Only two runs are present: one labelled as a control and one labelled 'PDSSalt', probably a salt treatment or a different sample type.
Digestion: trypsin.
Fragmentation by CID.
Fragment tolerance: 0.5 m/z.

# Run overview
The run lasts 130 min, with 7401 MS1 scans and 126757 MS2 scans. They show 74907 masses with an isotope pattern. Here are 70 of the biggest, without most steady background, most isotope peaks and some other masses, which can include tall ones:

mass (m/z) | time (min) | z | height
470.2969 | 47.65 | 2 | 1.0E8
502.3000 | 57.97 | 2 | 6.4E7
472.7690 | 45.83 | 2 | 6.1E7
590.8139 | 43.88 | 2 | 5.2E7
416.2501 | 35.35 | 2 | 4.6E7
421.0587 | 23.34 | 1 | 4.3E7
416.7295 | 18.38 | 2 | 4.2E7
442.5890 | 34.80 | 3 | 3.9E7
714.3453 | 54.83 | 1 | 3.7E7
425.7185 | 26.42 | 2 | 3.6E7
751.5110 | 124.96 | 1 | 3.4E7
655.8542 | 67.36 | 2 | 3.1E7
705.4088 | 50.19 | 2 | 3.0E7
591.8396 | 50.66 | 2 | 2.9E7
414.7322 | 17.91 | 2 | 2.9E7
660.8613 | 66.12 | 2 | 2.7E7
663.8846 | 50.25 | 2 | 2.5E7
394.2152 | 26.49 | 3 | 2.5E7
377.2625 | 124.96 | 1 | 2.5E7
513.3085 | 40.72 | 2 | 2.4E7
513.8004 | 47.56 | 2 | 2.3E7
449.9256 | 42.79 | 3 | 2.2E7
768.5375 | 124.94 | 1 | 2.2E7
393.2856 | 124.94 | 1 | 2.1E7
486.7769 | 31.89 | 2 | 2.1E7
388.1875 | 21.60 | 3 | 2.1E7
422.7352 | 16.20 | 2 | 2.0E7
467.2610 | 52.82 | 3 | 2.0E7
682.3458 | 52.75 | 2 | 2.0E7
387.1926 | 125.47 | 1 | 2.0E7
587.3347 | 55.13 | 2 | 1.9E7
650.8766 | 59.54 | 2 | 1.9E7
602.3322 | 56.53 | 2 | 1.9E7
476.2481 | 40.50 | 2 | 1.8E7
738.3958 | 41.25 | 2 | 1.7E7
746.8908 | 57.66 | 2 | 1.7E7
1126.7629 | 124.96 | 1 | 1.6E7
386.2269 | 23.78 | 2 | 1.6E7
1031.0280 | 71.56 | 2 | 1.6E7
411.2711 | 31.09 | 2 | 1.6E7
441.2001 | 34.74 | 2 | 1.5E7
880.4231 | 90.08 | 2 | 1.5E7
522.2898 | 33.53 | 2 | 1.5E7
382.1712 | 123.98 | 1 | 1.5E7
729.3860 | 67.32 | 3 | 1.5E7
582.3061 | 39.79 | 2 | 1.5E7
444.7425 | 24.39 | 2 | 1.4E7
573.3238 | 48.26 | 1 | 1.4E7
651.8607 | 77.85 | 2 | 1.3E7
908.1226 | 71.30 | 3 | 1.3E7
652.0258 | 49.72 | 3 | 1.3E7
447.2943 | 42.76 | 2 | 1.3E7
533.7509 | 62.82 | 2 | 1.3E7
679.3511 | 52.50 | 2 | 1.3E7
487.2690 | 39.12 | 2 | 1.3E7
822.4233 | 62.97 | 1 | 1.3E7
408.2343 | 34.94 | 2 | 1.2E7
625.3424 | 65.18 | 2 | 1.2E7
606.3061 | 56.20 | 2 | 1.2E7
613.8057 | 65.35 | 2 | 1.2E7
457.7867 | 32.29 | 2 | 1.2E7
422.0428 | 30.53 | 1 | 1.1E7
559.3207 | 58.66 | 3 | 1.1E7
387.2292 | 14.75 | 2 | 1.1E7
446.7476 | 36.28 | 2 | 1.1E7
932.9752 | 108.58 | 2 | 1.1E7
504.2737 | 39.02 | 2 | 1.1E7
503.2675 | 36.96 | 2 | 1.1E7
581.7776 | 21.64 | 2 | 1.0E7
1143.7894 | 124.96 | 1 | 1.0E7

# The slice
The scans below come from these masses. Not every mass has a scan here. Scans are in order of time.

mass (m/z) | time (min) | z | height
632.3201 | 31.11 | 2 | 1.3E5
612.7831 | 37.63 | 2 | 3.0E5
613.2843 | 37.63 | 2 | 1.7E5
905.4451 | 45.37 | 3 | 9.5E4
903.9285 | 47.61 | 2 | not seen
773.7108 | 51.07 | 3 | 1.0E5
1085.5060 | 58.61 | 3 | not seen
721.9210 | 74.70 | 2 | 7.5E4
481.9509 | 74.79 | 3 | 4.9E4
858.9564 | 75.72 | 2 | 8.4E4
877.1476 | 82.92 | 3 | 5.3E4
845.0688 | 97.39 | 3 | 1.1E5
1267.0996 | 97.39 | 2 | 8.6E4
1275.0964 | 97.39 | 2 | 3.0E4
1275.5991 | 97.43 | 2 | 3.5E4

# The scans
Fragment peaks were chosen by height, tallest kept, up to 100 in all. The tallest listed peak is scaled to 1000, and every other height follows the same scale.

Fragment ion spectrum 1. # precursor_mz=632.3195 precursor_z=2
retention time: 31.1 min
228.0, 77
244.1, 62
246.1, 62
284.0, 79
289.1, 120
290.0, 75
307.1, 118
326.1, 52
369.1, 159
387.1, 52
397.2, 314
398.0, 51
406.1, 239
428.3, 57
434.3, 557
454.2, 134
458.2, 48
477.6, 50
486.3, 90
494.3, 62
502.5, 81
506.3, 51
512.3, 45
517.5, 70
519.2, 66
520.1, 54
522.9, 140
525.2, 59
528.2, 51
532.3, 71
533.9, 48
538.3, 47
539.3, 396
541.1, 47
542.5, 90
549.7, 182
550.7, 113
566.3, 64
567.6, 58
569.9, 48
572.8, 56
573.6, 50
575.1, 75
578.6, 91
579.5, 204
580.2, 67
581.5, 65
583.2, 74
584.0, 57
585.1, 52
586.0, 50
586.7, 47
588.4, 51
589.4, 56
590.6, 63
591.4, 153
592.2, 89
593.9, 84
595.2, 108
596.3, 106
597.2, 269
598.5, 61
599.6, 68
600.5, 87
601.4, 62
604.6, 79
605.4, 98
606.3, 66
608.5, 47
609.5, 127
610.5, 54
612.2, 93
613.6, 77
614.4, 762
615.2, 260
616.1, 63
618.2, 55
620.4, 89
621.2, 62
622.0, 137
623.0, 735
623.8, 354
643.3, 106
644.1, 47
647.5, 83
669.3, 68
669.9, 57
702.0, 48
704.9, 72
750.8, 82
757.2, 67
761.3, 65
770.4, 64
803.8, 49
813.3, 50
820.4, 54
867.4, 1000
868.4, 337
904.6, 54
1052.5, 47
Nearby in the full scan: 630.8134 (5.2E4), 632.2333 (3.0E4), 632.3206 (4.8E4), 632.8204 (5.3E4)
First choice: ADPLPPPAGSDAR (high)
Ion assignments: 246.1 y2, 770.4 y8, 867.4 y9, 434.3 y9^2+, 539.3 y11^2+, 284.0 b3, 397.2 b4, 494.3 b5, 591.4 b6, 369.1 a4, 623.0 precursor-H2O^2+, 398.0 b4 isotope, 868.4 y9 isotope

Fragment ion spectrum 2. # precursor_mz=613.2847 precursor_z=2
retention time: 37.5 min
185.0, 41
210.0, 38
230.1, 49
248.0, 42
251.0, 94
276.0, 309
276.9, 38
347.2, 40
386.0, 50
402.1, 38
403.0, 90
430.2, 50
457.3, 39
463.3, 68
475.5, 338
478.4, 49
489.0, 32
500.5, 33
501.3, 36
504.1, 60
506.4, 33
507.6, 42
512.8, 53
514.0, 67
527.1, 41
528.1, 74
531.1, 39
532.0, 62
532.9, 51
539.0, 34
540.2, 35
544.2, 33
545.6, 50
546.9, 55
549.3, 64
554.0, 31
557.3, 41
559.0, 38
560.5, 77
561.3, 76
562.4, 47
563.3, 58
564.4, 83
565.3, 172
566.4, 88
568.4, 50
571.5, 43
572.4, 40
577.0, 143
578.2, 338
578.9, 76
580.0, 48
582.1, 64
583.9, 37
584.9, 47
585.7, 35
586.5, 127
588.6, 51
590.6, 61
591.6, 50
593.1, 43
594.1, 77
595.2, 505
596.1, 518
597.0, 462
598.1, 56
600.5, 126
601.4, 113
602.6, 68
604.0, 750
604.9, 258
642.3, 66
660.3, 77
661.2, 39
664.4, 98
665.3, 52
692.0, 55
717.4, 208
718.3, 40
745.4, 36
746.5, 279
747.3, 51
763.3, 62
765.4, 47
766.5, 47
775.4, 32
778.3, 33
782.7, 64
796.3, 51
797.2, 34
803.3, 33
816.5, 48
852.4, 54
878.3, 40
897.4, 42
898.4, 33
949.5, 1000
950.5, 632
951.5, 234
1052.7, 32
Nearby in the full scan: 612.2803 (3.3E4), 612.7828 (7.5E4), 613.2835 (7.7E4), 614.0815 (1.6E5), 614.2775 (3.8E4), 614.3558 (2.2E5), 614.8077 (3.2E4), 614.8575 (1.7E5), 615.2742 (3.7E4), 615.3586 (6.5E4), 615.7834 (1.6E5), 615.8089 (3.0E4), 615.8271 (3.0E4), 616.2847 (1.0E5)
First choice: C[Carbamidomethyl]DPSTVSMSIK selected as M+1 (very high)
Ion assignments: 347.2 y3, 478.4 y4, 565.3 y5, 664.4 y6, 765.4 y7, 852.4 y8, 949.5 y9, 475.5 y9^2+, 276.0 b2, 660.3 b6, 878.3 b8, 642.3 b6-H2O, 248.0 a2, 604.0 precursor-H2O^2+, 661.2 b6 isotope, 665.3 y6 isotope, 950.5 y9 isotope

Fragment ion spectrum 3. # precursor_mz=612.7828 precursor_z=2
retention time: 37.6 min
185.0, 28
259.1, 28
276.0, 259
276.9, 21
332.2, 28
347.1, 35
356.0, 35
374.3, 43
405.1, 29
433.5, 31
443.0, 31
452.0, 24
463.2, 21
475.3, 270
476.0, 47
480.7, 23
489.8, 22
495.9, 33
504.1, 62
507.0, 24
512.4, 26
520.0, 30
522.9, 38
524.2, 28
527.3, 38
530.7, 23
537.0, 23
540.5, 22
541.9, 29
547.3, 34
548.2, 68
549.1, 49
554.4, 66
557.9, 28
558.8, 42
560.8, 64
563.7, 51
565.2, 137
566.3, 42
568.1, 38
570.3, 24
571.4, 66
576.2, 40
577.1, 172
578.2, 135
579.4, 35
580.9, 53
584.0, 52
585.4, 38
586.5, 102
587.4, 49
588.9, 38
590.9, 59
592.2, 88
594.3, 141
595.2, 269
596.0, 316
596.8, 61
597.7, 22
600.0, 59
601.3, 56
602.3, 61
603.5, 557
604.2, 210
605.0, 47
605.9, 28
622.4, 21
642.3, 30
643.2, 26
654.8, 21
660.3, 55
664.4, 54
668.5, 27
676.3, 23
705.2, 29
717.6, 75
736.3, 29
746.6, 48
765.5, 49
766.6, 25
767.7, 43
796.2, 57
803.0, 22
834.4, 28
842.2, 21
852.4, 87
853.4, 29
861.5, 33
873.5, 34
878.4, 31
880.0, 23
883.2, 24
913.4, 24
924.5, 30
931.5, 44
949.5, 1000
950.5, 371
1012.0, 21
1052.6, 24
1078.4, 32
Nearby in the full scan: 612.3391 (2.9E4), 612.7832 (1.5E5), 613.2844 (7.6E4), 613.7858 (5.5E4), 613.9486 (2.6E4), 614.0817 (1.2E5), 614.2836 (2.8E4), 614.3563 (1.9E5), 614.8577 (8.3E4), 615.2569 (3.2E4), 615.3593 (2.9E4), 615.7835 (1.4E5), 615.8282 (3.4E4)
First choice: C[Carbamidomethyl]DPSTVSMSIK (high)
Ion assignments: 347.1 y3, 565.2 y5, 664.4 y6, 765.5 y7, 852.4 y8, 949.5 y9, 475.3 y9^2+, 276.0 b2, 660.3 b6, 878.4 b8, 1078.4 b10, 548.2 y5-NH3, 834.4 y8-H2O, 931.5 y9-H2O, 642.3 b6-H2O, 603.5 precursor-H2O^2+, 566.3 y5 isotope, 766.6 y7 isotope, 853.4 y8 isotope, 950.5 y9 isotope

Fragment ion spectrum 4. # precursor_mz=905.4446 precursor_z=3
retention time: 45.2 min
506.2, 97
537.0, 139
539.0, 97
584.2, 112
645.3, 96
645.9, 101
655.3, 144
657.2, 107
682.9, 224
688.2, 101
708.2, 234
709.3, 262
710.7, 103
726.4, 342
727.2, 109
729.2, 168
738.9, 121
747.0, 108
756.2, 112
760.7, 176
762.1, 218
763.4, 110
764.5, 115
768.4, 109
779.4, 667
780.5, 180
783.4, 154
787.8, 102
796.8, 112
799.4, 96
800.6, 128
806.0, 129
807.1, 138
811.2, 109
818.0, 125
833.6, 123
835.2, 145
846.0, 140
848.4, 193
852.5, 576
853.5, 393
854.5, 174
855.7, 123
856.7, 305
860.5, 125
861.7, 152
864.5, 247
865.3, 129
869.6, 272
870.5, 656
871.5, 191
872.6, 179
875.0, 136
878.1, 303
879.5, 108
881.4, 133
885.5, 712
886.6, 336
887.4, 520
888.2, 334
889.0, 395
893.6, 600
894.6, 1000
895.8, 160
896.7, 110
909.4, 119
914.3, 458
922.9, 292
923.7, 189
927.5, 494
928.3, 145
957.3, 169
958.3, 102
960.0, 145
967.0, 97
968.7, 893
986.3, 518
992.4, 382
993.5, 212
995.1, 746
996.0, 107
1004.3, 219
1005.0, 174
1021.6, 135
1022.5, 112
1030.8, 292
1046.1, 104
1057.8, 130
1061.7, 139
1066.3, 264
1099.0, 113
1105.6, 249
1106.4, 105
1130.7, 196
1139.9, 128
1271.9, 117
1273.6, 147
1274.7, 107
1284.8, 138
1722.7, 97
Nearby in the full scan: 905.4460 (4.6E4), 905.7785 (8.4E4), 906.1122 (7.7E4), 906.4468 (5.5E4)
First choice: ALAAQEAAGSGPPTQGTTINVADSSGNTK (very high)
Ion assignments: 506.2 y5, 708.2 y7, 779.4 y8, 992.4 y10, 1105.6 y11, 682.9 y14^2+, 747.0 y15^2+, 846.0 y17^2+, 894.6 y18^2+, 922.9 y19^2+, 995.1 y21^2+, 1030.8 y22^2+, 1066.3 y23^2+, 1130.7 y24^2+, 584.2 b6, 655.3 b7, 726.4 b8, 783.4 b9, 870.5 b10, 927.5 b11, 968.7 b21^2+, 1004.3 b22^2+, 1061.7 b23^2+, 1284.8 b28^2+, 709.3 b8-NH3, 909.4 b11-H2O, 727.2 b8 isotope, 780.5 y8 isotope, 871.5 b10 isotope, 928.3 b11 isotope, 993.5 y10 isotope

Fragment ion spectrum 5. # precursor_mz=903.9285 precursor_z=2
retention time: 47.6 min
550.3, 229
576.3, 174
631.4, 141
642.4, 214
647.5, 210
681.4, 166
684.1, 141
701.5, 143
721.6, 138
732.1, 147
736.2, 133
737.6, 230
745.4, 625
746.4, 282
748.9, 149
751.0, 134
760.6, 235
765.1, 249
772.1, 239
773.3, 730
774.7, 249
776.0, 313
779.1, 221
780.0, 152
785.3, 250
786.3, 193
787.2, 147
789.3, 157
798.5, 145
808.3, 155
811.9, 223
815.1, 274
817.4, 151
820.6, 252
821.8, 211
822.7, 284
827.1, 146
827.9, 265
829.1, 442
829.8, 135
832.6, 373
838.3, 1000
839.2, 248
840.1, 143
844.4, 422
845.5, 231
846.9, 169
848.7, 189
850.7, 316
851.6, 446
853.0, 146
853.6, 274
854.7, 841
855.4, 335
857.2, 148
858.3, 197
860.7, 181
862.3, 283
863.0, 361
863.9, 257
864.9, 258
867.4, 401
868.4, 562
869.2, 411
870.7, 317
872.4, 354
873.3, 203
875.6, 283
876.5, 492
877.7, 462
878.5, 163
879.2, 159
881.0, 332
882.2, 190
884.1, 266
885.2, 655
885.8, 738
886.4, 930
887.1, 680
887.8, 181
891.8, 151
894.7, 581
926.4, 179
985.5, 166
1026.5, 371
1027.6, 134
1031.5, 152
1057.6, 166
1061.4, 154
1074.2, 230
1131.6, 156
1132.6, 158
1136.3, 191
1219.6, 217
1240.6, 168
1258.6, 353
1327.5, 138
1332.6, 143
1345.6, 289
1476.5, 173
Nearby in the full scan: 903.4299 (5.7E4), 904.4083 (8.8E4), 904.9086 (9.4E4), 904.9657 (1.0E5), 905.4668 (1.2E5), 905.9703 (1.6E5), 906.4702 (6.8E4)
First choice: ESLGSNSGTEVDLDQVR selected as M+1 (very low)
Ion assignments: 745.4 y6, 844.4 y7, 1131.6 y10, 1332.6 y12, 1061.4 b11, 894.7 precursor-H2O^2+, 746.4 y6 isotope, 845.5 y7 isotope

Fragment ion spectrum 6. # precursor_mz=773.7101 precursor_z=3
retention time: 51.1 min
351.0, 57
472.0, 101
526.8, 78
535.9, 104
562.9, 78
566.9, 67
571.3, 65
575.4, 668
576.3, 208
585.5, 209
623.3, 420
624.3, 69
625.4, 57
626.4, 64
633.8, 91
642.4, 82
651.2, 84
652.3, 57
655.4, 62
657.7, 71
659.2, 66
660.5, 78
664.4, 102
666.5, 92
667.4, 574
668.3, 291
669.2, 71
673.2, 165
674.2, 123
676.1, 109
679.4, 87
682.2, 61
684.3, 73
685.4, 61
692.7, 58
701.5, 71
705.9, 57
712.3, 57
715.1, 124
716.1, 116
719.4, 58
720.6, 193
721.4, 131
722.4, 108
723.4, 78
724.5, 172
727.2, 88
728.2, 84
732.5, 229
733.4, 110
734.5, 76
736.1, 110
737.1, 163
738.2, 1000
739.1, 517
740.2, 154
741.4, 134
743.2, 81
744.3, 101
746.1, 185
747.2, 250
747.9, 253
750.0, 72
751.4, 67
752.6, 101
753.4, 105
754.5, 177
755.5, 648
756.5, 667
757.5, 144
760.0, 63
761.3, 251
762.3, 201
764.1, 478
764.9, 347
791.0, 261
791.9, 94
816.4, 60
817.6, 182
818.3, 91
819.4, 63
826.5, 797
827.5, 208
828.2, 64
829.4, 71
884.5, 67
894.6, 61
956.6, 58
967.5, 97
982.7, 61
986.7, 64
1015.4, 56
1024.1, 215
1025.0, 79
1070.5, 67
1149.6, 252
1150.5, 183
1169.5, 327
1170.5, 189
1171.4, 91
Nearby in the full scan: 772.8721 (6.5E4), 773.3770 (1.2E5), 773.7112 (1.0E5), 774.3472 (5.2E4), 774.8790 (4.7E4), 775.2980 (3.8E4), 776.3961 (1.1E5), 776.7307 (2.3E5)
First choice: DHQTLSMQEVPENAAPGQLPR selected as M+1 (very high)
Ion assignments: 667.4 y6, 738.2 y7, 1149.6 y11, 575.4 y11^2+, 753.4 y14^2+, 682.2 b6, 1070.5 b9, 535.9 b9^2+, 1169.5 b10, 585.5 b10^2+, 633.8 b11^2+, 755.5 b13^2+, 791.0 b14^2+, 826.5 b15^2+, 967.5 b18^2+, 1024.1 b19^2+, 664.4 b6-H2O, 668.3 y6 isotope, 739.1 y7 isotope, 1150.5 y11 isotope, 1170.5 b10 isotope

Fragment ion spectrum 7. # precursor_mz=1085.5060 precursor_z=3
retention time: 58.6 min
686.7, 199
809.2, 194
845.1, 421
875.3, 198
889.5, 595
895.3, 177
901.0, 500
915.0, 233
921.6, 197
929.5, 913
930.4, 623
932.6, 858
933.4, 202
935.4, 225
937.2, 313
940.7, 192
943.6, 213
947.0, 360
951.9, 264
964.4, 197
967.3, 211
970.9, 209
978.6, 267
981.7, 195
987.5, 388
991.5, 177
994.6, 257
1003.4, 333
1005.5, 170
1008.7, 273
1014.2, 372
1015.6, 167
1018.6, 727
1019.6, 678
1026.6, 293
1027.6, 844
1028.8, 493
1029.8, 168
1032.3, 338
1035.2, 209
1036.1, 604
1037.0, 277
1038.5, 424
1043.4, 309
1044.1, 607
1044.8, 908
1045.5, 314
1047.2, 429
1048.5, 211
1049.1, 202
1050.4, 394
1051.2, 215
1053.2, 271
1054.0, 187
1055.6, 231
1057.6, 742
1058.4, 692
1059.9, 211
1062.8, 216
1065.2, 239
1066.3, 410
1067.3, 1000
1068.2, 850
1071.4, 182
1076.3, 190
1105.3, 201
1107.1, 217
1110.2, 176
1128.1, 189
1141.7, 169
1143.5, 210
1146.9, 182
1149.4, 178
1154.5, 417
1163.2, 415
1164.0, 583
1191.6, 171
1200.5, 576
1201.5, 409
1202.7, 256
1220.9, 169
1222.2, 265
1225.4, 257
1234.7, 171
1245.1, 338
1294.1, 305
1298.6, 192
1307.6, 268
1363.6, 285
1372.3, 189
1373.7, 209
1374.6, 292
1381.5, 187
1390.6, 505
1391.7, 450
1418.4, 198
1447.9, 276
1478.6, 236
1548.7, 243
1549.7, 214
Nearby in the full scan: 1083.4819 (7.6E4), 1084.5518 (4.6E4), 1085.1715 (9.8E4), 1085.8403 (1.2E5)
First choice: QQQQQPHAEEADPFAANYGDVPVEEIQSK selected as M+1 (high)
Ion assignments: 929.5 y8, 1143.5 y10, 1200.5 y11, 1363.6 y12, 1548.7 y14, 932.6 y17^2+, 1154.5 y21^2+, 875.3 b7, 1027.6 b18^2+, 1163.2 b21^2+, 1390.6 b12 or b25^2+, 930.4 y8 isotope, 1201.5 y11 isotope, 1549.7 y14 isotope

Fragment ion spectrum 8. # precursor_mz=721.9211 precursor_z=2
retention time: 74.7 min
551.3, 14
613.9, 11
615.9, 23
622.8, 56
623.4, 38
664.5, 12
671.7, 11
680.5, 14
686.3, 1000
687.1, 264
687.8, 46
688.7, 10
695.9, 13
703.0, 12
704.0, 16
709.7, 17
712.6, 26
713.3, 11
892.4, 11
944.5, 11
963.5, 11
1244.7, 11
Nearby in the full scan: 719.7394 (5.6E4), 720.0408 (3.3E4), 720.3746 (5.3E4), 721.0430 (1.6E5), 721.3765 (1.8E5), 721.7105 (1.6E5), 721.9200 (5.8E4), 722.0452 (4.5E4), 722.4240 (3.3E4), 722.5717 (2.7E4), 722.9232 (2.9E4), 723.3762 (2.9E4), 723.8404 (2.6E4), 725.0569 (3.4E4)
First choice: VVPADVVVLATGFR (high)
Ion assignments: 622.8 y12^2+

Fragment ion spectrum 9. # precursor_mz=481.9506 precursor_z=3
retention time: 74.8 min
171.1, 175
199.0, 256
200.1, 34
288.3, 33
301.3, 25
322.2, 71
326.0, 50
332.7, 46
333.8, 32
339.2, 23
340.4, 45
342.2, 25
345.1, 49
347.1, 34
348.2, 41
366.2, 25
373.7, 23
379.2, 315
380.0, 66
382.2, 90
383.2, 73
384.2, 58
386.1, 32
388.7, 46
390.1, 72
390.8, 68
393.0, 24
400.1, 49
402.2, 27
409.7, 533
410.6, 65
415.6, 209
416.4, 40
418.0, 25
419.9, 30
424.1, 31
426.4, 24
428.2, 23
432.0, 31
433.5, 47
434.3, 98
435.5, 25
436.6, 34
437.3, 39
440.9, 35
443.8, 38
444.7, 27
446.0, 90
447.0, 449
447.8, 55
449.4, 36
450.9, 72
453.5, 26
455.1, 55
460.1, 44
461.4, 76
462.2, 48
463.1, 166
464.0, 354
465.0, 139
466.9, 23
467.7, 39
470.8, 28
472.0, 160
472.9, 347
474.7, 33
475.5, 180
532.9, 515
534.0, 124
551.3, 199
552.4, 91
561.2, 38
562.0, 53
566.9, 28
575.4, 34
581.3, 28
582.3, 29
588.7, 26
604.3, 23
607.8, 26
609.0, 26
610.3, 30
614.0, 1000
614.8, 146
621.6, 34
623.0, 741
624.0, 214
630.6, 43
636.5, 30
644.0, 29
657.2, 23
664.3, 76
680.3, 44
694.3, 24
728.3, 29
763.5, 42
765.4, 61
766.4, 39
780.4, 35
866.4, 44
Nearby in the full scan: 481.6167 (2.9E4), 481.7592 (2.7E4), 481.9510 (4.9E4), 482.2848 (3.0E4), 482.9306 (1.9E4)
First choice: VVPADVVVLATGFR selected as M+1 (very high)
Ion assignments: 322.2 y2, 379.2 y3, 551.3 y5, 664.3 y6, 382.2 y7^2+, 623.0 y12^2+, 199.0 b2, 581.3 b6, 680.3 b7, 447.0 b9^2+, 532.9 b11^2+, 463.1 y4-NH3, 614.0 y12-H2O^2+, 171.1 a2, 475.5 precursor-H2O^3+, 380.0 y3 isotope, 552.4 y5 isotope

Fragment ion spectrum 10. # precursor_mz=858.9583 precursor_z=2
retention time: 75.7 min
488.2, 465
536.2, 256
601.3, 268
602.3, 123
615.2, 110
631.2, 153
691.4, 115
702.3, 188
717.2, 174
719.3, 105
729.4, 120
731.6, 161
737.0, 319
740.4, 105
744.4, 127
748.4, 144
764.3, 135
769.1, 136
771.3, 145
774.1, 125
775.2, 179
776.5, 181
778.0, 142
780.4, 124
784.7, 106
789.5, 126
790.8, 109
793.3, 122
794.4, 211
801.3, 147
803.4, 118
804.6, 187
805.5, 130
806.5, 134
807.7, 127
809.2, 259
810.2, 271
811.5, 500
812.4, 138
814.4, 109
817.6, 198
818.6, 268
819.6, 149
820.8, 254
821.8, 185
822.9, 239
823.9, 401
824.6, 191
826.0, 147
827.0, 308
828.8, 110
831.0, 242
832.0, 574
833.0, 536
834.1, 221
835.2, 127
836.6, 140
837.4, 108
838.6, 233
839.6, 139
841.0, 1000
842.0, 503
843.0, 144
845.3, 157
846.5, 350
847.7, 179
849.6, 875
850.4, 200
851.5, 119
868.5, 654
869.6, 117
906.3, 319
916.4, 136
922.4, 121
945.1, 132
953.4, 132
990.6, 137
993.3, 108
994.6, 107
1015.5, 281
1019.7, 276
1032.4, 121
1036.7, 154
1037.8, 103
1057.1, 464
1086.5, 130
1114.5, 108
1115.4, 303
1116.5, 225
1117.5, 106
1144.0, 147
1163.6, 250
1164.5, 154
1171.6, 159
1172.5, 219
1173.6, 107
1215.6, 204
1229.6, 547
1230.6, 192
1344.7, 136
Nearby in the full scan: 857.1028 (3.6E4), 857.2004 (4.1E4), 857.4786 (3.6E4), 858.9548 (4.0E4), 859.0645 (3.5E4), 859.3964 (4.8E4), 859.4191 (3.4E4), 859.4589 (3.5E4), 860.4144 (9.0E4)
First choice: IMQEEAFGPILPIMK (very high)
Ion assignments: 488.2 y4, 601.3 y5, 811.5 y7, 868.5 y8, 1015.5 y9, 1086.5 y10, 1215.6 y11, 1344.7 y12, 737.0 y13^2+, 631.2 b5, 702.3 b6, 906.3 b8, 1229.6 b11, 849.6 precursor-H2O^2+, 602.3 y5 isotope, 812.4 y7 isotope, 869.6 y8 isotope, 1230.6 b11 isotope

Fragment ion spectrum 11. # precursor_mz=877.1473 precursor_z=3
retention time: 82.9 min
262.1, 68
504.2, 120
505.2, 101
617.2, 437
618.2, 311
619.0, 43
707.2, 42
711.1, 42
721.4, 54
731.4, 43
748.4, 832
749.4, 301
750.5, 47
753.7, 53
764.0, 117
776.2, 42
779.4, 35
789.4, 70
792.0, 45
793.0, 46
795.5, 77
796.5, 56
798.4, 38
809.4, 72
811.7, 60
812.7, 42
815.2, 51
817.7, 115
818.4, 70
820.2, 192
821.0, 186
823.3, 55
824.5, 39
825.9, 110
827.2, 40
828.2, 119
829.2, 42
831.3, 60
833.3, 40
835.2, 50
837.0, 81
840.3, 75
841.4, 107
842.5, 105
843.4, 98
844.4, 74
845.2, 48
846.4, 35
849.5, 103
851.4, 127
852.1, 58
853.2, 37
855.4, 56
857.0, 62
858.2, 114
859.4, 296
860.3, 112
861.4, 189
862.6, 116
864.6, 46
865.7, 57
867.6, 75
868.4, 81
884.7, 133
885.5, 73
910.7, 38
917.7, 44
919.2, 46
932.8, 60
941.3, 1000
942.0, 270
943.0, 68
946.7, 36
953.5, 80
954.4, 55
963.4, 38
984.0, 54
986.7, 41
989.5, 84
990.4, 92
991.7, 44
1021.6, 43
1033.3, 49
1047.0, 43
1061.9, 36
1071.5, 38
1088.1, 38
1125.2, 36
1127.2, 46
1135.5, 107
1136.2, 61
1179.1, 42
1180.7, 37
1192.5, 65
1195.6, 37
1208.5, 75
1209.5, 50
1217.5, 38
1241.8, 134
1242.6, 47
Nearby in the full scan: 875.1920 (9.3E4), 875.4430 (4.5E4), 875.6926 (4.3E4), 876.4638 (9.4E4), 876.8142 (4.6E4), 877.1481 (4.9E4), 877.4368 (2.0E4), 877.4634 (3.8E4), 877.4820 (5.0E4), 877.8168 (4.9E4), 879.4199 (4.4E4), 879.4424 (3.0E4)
First choice: FDIIVVKDPELAADLQIPSGFNVK selected as M+1 (very high)
Ion assignments: 748.4 y7, 861.4 y8, 989.5 y9, 1217.5 y11, 764.0 b14^2+, 884.7 b16^2+, 941.3 b17^2+, 1135.5 b21^2+, 749.4 y7 isotope

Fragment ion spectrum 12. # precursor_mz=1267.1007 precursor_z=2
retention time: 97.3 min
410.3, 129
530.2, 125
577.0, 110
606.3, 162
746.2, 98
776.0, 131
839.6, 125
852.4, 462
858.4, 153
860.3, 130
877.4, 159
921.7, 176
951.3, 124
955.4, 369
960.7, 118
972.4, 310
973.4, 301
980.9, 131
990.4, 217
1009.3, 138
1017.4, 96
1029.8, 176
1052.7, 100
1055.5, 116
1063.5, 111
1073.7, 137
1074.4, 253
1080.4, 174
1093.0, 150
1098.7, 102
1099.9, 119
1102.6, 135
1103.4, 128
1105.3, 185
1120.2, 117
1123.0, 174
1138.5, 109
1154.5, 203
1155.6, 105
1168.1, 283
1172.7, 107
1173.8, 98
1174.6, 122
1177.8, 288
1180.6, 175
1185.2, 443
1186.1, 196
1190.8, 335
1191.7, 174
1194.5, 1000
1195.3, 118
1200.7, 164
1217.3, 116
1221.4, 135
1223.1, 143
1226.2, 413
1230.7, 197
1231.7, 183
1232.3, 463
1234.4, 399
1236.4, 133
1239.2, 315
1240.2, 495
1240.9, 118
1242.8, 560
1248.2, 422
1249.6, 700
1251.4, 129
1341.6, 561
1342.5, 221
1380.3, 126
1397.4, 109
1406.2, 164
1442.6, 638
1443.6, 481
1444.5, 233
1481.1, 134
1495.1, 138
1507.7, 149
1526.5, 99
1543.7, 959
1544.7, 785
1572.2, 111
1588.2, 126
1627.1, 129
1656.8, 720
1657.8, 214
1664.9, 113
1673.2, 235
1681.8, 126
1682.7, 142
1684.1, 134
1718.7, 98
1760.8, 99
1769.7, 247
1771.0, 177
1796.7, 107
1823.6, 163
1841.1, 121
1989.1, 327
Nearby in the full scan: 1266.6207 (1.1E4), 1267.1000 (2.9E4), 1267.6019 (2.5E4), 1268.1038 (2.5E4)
First choice: DSQNTFALLTTFNEVDMTNLMK (very high)
Ion assignments: 606.3 y5, 852.4 y7, 1080.4 y9, 1194.5 y10, 1341.6 y11, 1442.6 y12, 1543.7 y13, 1656.8 y14, 877.4 b8, 990.4 b9, 1681.8 b15, 1796.7 b16, 972.4 b9-H2O, 1074.4 b10-NH3, 1174.6 b11-H2O, 1063.5 a10 or y9-NH3, 1195.3 y10 isotope, 1342.5 y11 isotope, 1443.6 y12 isotope, 1544.7 y13 isotope, 1657.8 y14 isotope, 1682.7 b15 isotope

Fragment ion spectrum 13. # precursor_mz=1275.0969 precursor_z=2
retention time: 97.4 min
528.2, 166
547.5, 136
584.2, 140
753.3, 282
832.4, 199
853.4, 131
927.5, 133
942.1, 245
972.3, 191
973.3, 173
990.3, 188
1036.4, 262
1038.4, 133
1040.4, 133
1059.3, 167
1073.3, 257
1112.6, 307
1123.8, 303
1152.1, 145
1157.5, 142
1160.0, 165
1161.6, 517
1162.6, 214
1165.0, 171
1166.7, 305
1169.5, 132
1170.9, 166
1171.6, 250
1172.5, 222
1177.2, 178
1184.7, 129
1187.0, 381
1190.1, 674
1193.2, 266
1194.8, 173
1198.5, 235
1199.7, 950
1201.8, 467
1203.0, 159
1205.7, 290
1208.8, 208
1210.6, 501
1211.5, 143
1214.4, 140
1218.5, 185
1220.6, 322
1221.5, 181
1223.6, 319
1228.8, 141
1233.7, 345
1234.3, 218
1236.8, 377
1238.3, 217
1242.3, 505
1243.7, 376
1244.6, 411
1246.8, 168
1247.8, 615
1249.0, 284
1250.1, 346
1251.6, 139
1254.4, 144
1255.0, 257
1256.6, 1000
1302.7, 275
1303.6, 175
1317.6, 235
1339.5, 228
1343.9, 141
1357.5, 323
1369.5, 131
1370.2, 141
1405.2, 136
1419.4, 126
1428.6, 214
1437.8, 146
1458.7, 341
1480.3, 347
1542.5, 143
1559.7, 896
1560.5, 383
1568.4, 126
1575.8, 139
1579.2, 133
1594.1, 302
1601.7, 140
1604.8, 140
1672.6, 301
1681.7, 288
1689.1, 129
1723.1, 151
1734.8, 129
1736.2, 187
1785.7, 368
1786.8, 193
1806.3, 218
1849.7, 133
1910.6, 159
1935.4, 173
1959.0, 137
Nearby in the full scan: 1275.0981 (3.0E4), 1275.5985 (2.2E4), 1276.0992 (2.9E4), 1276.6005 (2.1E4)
Relative to scan 12, this peptide measures about 15.99 Da heavier. Recurring here: that scan's b15. Shifted by that mass: that scan's y10 to 1210.6, y11 to 1357.5, y12 to 1458.7, y13 to 1559.7.
First choice: DSQNTFALLTTFNEVDMTNLM[Oxidation]K (moderate); DSQNTFALLTTFNEVDM[Oxidation]TNLMK (very low)
Positional isomers that this scan does not fully resolve.
Ion assignments, assuming the first: 753.3 y6, 1210.6 y10, 1357.5 y11, 1458.7 y12, 1559.7 y13, 1681.7 b15, 528.2 b5-H2O, 1211.5 y10 isotope, 1560.5 y13 isotope

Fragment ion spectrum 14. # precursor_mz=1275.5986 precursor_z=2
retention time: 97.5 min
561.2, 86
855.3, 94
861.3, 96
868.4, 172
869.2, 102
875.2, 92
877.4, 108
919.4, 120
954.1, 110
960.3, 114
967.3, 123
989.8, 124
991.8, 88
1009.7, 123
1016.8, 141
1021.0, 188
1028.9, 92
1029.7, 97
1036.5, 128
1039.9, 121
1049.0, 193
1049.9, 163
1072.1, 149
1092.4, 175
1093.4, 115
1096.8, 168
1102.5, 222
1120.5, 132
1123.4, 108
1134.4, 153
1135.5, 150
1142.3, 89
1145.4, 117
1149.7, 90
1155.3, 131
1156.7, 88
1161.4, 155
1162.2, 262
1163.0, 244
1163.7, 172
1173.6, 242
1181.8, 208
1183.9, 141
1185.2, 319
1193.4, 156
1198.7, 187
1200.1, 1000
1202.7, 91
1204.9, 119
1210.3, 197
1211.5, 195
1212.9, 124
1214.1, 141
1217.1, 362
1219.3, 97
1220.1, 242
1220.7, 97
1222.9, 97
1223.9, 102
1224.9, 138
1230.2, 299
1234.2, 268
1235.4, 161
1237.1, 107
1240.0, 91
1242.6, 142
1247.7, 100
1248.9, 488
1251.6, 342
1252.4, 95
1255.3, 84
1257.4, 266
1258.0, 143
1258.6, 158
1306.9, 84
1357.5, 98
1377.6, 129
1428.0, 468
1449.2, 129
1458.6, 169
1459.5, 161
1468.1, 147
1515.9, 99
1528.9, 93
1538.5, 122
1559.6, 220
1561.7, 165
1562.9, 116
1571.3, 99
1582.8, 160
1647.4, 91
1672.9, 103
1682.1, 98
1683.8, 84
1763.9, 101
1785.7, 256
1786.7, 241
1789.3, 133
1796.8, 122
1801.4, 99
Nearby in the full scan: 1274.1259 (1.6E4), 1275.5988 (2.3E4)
First choice: DSQNTFALLTTFNEVDM[Oxidation]TNLMK selected as M+1 (low); DSQNTFALLTTFNEVDMTNLM[Oxidation]K selected as M+1 (low)
Positional isomers that this scan does not fully resolve.
Ion assignments, assuming the first: 868.4 y7, 967.3 y8, 1210.3 y10, 1357.5 y11, 1458.6 y12, 1559.6 y13, 1785.7 y15, 877.4 b8, 1582.8 b14, 1796.8 b16, 1193.4 y10-NH3, 869.2 y7 isotope, 1459.5 y12 isotope, 1786.7 y15 isotope

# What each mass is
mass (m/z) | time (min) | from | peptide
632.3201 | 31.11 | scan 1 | ADPLPPPAGSDAR
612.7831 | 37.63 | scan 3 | C[Carbamidomethyl]DPSTVSMSIK
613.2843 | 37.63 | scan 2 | C[Carbamidomethyl]DPSTVSMSIK selected as M+1
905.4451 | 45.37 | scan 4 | ALAAQEAAGSGPPTQGTTINVADSSGNTK
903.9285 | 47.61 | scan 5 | ESLGSNSGTEVDLDQVR selected as M+1 (only a guess)
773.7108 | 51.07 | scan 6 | DHQTLSMQEVPENAAPGQLPR selected as M+1
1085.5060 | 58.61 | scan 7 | QQQQQPHAEEADPFAANYGDVPVEEIQSK selected as M+1
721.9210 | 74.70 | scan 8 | VVPADVVVLATGFR
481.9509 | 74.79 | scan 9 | VVPADVVVLATGFR selected as M+1
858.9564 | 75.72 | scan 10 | IMQEEAFGPILPIMK
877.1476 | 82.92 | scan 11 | FDIIVVKDPELAADLQIPSGFNVK selected as M+1
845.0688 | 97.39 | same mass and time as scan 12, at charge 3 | DSQNTFALLTTFNEVDMTNLMK
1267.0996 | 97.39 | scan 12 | DSQNTFALLTTFNEVDMTNLMK
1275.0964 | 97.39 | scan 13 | DSQNTFALLTTFNEVDMTNLM[Oxidation]K (site uncertain)
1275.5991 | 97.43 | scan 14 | DSQNTFALLTTFNEVDM[Oxidation]TNLMK selected as M+1 (site uncertain)